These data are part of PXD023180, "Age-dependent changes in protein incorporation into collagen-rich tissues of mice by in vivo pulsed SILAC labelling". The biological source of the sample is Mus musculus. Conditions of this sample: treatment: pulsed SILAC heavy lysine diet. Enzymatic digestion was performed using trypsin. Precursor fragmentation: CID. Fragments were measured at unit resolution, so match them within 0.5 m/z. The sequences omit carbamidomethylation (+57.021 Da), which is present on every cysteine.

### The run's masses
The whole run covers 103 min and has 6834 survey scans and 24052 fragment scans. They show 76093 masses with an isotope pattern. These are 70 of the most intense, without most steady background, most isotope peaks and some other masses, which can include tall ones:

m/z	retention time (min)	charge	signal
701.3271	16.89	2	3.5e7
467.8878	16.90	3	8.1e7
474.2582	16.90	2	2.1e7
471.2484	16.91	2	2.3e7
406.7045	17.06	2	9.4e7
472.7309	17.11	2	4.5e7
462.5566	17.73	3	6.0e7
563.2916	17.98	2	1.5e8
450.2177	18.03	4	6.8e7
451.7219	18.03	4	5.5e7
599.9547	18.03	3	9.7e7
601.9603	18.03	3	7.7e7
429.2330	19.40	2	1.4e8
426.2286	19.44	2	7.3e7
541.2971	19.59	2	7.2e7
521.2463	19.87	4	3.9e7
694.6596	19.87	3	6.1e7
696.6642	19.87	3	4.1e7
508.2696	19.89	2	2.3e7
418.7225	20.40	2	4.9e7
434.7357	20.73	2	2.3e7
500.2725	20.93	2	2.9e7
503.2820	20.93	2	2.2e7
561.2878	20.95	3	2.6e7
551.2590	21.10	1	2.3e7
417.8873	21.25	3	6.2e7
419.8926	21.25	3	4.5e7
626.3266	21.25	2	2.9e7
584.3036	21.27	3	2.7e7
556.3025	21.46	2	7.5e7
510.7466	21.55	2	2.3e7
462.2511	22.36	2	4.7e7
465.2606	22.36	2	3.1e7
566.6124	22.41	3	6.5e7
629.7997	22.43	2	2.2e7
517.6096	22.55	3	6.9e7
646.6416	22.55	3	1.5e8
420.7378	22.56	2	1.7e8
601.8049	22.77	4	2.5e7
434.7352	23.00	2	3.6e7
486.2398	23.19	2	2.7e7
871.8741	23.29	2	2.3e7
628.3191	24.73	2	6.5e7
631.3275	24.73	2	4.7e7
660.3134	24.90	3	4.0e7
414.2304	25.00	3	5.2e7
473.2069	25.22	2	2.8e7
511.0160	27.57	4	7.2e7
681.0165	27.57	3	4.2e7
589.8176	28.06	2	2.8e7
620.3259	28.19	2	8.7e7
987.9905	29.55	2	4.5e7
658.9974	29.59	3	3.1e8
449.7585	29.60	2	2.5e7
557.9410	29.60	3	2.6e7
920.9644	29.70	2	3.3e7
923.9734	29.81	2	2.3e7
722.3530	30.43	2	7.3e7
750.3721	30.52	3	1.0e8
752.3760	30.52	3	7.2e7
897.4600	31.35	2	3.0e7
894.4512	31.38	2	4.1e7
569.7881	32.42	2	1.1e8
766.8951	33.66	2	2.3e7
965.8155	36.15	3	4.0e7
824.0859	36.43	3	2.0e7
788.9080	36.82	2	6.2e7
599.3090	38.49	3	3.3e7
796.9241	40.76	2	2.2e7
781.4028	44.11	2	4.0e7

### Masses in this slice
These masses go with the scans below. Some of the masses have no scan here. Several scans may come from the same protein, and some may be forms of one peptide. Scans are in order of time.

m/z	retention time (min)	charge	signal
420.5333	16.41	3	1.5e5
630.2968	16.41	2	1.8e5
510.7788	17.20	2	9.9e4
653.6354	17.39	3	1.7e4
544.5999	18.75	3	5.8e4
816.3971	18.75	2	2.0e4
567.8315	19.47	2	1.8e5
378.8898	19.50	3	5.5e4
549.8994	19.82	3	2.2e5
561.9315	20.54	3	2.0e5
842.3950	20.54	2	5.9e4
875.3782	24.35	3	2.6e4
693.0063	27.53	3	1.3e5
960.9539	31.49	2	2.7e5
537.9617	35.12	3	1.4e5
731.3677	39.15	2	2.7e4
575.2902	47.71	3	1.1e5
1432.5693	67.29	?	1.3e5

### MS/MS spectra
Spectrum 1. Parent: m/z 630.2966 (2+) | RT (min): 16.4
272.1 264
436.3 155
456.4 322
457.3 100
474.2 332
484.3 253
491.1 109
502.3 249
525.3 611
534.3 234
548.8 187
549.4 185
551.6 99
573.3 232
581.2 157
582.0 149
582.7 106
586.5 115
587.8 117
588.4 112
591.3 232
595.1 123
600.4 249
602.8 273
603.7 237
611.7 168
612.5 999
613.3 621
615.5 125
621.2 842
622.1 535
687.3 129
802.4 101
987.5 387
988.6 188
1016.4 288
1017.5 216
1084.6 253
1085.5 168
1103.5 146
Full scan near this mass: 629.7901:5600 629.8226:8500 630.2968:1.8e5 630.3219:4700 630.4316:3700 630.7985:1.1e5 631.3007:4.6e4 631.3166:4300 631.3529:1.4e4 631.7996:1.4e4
Explained peaks:
y4	436.3
y5	573.3
y10	1016.4
b5	502.3
b7	687.3
b9^2+	456.4
b5-18	484.3
a5	474.2
precursor-18^2+	621.2
y10 13C	1017.5
Suggested sequence: SRGSNQGHSSSR [confident, 99%]

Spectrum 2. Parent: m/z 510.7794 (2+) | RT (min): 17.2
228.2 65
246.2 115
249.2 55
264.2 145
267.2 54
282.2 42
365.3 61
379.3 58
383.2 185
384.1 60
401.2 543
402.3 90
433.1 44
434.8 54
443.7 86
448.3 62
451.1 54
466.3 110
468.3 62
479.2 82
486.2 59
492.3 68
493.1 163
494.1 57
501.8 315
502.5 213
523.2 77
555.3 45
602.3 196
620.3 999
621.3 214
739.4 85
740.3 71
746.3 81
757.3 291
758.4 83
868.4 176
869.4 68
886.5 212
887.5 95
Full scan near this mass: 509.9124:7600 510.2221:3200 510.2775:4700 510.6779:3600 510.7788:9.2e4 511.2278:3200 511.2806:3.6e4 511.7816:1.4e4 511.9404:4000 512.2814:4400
Explained peaks:
y2	282.2
y4	466.3
y5	523.2
y6	620.3
y7	757.3
y7^2+	379.3
y8	886.5
y8^2+	443.7
b2	264.2
b3	401.2
b5	555.3
b7	739.4
b8	868.4
y4-18	448.3
y6-18	602.3
b2-18	246.2
b3-18	383.2
precursor-18^2+	501.8
b3 13C	402.3
y6 13C	621.3
y7 13C	758.4
y8 13C	887.5
Suggested sequence: K[+6.0201]EHPGPSEK[+6.0201] [confident, 99%]

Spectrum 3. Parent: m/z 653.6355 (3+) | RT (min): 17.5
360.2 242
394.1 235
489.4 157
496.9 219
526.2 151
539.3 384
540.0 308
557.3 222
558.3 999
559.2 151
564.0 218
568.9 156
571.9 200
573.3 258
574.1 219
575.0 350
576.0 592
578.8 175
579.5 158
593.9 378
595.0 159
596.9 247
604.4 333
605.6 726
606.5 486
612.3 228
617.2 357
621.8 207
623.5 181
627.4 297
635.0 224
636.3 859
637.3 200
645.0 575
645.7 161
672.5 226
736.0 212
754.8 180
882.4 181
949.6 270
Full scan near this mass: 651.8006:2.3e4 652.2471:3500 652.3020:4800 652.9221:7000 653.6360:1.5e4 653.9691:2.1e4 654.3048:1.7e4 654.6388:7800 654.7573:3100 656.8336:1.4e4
Explained peaks:
y3	360.2
y4	489.4
y5	617.2
y8	882.4
b9	949.6
b10^2+	539.3
b14^2+	736.0
Suggested sequence: [-17.0265]-QQQSSGRGHQGAHQEQGR [probable, 90%]

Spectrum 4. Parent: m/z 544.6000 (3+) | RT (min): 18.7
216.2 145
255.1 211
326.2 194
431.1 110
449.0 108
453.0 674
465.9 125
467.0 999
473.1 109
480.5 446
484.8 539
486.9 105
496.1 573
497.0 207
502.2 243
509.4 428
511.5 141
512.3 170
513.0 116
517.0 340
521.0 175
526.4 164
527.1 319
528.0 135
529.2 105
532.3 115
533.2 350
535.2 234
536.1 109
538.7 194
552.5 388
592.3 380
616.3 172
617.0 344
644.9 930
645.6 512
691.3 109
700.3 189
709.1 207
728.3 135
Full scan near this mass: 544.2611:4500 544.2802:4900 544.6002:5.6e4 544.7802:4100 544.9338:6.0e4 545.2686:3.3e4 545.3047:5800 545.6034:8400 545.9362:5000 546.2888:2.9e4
Explained peaks:
y5	535.2
y6	592.3
y7	691.3
y9^2+	453.0
y10^2+	517.0
y11^2+	552.5
y12^2+	616.3
y13^2+	644.9
y14^2+	709.1
y14^3+	473.1
y15^3+	502.2
b3	216.2
b8	728.3
b11^2+	521.0
b4-18	326.2
precursor-18^3+	538.7
y5 13C	536.1
Suggested sequence: AGSQGQAQGRVGSSADR [confident, 99%]

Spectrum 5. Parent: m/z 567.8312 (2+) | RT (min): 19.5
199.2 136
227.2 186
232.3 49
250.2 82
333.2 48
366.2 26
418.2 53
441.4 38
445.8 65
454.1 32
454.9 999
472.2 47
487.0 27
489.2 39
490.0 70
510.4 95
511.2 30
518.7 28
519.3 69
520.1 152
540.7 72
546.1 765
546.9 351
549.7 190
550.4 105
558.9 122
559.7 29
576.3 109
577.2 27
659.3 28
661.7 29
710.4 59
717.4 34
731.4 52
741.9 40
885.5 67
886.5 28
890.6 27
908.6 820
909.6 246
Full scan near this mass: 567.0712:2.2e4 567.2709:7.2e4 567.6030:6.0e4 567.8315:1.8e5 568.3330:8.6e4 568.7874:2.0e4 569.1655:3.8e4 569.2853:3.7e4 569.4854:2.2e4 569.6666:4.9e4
Explained peaks:
y2	250.2
y4	418.2
y5	489.2
y6	576.3
y7	710.4
y9	908.6
y9^2+	454.9
y10^2+	519.3
b2	227.2
b7	717.4
b9	885.5
y2-18	232.3
y5-17	472.2
y9-18	890.6
y10-18^2+	510.4
a2	199.2
precursor-18^2+	558.9
y6 13C	577.2
b9 13C	886.5
y9 13C	909.6
Suggested sequence: PEPTK[+6.0201]SAPAPK[+6.0201] [confident, 99%]

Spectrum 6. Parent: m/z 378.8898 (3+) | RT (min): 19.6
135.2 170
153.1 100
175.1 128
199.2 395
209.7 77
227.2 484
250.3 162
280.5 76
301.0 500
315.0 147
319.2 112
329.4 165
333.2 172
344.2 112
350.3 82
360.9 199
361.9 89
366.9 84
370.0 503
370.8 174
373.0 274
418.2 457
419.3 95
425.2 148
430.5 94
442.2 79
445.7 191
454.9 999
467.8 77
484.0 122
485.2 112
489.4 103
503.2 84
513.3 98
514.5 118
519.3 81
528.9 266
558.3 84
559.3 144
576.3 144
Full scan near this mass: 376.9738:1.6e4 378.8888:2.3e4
Same neutral mass as scan 5, at another charge and at about the same time. Recurring here: that scan's b2, y2, y4, y6, y9^2+ and y10^2+.
Explained peaks:
y1	153.1
y2	250.3
y4	418.2
y4^2+	209.7
y6	576.3
y9^2+	454.9
y10^2+	519.3
b2	227.2
b4	425.2
b5	559.3
b7-18^2+	350.3
a2	199.2
precursor-18^3+	373.0
y4 13C	419.3
Suggested sequence: PEPTK[+6.0201]SAPAPK[+6.0201] [confident, 99%]

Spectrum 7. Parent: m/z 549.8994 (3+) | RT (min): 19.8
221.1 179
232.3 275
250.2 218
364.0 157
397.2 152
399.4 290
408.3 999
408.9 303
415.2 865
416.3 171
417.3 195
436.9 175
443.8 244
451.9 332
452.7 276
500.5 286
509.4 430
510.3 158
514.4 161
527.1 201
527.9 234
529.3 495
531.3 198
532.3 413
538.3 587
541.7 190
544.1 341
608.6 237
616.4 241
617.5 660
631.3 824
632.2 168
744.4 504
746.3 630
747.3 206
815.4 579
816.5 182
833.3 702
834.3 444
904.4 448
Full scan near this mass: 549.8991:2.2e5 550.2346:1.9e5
Explained peaks:
y2	221.1
y4	415.2
y6	631.3
y7	746.3
y8	833.3
y8^2+	417.3
y9	904.4
b5	529.3
b6	616.4
b7	744.4
b8	815.4
b8^2+	408.3
b9^2+	451.9
b10^2+	509.4
b12^2+	617.5
y4-18	397.2
b8-18^2+	399.4
b10-18^2+	500.5
y4 13C	416.3
y6 13C	632.2
y7 13C	747.3
b8 13C	816.5
y8 13C	834.3
Suggested sequence: RGVSESQASDSEGHSD [confident, 99%]

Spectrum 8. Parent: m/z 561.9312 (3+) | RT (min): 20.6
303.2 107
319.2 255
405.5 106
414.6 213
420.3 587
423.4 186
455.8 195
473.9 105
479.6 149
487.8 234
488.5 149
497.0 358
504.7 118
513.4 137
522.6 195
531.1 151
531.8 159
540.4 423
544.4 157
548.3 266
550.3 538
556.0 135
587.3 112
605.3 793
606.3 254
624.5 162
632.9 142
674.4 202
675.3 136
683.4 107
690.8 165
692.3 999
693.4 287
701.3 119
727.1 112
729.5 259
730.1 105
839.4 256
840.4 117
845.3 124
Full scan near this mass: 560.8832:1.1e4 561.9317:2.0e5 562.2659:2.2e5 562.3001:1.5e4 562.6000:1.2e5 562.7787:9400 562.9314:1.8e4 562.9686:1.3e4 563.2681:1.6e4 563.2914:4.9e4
Explained peaks:
y3	319.2
y5	548.3
y6	605.3
y7	692.3
y8	839.4
b7	701.3
b9	845.3
b9^2+	423.4
b10^2+	497.0
b11^2+	540.4
b13^2+	632.9
b15^2+	727.1
y6-18	587.3
a3 or y6^2+	303.2
y4 or y8^2+	420.3
y7-18 or b14-18^2+	674.4
b14^2+ or b7-18	683.4
y6 13C	606.3
y7 13C	693.4
y8 13C	840.4
Suggested sequence: SSRGGQQGSFSGQTSGR [confident, 99%]

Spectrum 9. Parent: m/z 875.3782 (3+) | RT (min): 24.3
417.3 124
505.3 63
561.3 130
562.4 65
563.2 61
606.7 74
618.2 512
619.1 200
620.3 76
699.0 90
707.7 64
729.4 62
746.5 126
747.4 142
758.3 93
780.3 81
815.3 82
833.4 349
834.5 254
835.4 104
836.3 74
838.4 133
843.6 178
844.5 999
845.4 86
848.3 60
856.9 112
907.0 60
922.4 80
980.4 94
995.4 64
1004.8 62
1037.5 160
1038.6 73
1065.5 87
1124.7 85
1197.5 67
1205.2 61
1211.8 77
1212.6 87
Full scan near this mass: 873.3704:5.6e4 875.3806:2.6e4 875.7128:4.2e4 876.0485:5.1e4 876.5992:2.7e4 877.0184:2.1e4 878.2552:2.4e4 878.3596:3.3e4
Explained peaks:
y6	561.3
y7	618.2
y8	746.5
y9	833.4
y10	980.4
y11	1037.5
y13	1211.8
y19^2+	843.6
b14^2+	707.7
y8-17	729.4
b7-18	758.3
b8-17	922.4
b10-18	1065.5
y4 or y9^2+	417.3
y18^2+ or y9-18	815.3
y12 or b24-17^2+	1124.7
y7 13C	619.1
y11 13C	1038.6
Suggested sequence: ESSTSQRYGSGSGESSGFSQGGSGQGR [confident, 99%]

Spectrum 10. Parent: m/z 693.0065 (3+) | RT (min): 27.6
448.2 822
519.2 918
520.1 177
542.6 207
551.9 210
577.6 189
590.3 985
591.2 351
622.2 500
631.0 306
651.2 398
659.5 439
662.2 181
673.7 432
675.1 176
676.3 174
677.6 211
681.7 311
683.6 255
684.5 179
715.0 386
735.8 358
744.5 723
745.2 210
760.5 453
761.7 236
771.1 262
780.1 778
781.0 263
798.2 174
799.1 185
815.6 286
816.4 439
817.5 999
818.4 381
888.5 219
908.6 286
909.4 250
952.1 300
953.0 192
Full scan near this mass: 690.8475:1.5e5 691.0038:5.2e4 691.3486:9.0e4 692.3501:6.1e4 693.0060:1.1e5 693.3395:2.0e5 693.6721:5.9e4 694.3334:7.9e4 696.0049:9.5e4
Explained peaks:
y4	448.2
y5	519.2
y6	590.3
y8	760.5
y9	817.5
y10	888.5
b13^2+	551.9
b15^2+	631.0
b16^2+	659.5
b18^2+	744.5
b19^2+	780.1
b20^2+	815.6
b22^2+	908.6
b19-18^2+	771.1
b23^2+ or y23-18^2+	952.1
y5 13C	520.1
y6 13C	591.2
y8 13C	761.7
y9 13C	818.4
Suggested sequence: RAGSSSGSGVQGASAGGLAADASR [probable, 90%]

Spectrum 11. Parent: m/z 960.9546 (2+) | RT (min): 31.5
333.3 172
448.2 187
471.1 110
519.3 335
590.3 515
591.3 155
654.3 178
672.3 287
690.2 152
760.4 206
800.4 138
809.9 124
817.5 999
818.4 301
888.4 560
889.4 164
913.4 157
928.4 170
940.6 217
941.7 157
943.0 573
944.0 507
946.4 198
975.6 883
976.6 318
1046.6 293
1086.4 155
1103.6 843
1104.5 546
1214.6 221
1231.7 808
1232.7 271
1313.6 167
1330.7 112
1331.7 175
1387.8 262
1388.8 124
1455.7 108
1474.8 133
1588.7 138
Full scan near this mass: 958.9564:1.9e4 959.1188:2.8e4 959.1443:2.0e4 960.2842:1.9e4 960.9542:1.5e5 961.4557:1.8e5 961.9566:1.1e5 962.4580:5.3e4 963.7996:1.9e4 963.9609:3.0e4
Relative to scan 10, the neutral mass is about 156.10 Da lighter. Shared peaks include that scan's y4, y5, y6, y8, y9 and y10.
Explained peaks:
y3	333.3
y4	448.2
y5	519.3
y6	590.3
y8	760.4
y9	817.5
y10	888.4
y11	975.6
y12	1046.6
y13	1103.6
y14	1231.7
y15	1330.7
y16	1387.8
y17	1474.8
y19^2+	809.9
b8	591.3
b9	690.2
b12	946.4
b17	1331.7
b20	1588.7
y14-17	1214.6
b9-18	672.3
b10-18	800.4
b12-18	928.4
b14-18	1086.4
b17-18	1313.6
b19-18	1455.7
y10 13C	889.4
y11 13C	976.6
y14 13C	1232.7
y16 13C	1388.8
Suggested sequence: AGSSSGSGVQGASAGGLAADASR [confident, 99%]

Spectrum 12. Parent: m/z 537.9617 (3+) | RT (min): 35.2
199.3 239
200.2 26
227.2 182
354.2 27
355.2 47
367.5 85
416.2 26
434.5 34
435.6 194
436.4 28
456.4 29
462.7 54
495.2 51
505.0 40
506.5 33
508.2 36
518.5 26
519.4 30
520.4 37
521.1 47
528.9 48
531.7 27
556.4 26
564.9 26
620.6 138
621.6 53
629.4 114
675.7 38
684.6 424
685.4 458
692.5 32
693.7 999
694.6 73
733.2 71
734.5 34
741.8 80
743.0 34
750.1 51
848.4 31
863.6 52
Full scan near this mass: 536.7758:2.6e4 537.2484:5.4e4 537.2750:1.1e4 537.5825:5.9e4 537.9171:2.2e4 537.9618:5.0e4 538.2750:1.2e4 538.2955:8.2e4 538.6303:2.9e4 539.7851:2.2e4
Explained peaks:
y7	863.6
y9^2+	564.9
y10^2+	629.4
y11^2+	693.7
y12^2+	750.1
b2	227.2
b3	355.2
y11-18^2+	684.6
a2	199.3
Suggested sequence: LIQEQHPEEELIK[+6.0201] [confident, 98%]

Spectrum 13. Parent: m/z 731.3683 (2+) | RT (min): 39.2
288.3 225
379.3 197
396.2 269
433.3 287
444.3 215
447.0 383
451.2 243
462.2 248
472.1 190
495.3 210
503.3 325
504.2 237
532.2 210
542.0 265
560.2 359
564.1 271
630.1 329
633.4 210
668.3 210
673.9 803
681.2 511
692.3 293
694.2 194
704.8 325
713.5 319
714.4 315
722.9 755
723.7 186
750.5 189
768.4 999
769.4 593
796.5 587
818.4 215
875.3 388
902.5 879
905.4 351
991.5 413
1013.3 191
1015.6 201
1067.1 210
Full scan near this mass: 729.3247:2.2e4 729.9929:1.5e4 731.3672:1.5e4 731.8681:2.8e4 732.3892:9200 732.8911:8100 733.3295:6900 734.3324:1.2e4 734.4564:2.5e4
Explained peaks:
y3	396.2
y4	495.3
y5	681.2
y6	768.4
y7	902.5
y8	1015.6
y11^2+	673.9
b4	447.0
b5	560.2
b6	694.2
b5-18	542.0
a5	532.2
y6 13C	769.4
Suggested sequence: DSDELK[+6.0201]SWVNEK[+6.0201] [confident, 99%]

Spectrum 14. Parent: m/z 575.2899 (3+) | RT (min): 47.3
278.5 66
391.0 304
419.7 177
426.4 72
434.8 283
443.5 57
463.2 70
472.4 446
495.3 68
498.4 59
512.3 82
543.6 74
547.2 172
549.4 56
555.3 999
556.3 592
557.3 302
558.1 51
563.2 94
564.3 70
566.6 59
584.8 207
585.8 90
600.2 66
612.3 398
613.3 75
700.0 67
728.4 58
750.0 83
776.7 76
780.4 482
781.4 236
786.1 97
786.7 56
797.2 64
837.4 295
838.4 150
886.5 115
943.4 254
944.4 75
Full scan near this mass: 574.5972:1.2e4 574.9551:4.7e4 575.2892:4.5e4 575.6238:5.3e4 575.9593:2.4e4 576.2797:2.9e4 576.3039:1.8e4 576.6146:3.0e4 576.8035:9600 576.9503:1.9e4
Explained peaks: nothing assigned
Suggested sequence: unidentified

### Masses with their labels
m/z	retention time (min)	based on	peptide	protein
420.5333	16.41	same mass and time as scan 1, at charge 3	SRGSNQGHSSSR	Flg
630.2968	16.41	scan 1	SRGSNQGHSSSR	Flg
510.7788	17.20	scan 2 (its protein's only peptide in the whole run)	K[+6.0201]EHPGPSEK[+6.0201]	Trdn (rests on one peptide)
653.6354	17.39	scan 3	[-17.0265]-QQQSSGRGHQGAHQEQGR	Flg
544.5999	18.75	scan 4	AGSQGQAQGRVGSSADR	Flg
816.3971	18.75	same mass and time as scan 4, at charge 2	AGSQGQAQGRVGSSADR	Flg
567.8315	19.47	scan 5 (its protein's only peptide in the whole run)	PEPTK[+6.0201]SAPAPK[+6.0201]	H2bc14 (rests on one peptide)
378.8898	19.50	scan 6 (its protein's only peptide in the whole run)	PEPTK[+6.0201]SAPAPK[+6.0201]	H2bc14 (rests on one peptide)
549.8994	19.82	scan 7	RGVSESQASDSEGHSD	Flg
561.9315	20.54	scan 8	SSRGGQQGSFSGQTSGR	Hrnr
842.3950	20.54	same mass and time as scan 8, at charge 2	SSRGGQQGSFSGQTSGR	Hrnr
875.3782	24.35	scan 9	ESSTSQRYGSGSGESSGFSQGGSGQGR	Hrnr
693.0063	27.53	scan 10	RAGSSSGSGVQGASAGGLAADASR	Flg
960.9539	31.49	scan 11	AGSSSGSGVQGASAGGLAADASR	Flg
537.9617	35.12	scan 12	LIQEQHPEEELIK[+6.0201]	Sptan1
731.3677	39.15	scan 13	DSDELK[+6.0201]SWVNEK[+6.0201]	Sptan1
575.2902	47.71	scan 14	unknown	-
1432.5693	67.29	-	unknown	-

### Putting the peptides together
- Scans 1, 3, 4, 7, 10 and 11: 6 peptides of Truncated profilaggrin/filaggrin flaky tail mutant form (Flg, C1KG51). These scans cover residues 350-373, 388-404, 408-423, 502-519 and 524-535 of its 1920 residues.
- Scans 8 and 9: 2 peptides of Hornerin (Hrnr, Q8VHD8). These scans cover residues 617-660 of its 2496 residues.
- Scans 12 and 13: 2 peptides of Spectrin alpha chain, non-erythrocytic 1 (Sptan1, P16546). These scans cover residues 215-227 and 581-592 of its 2472 residues.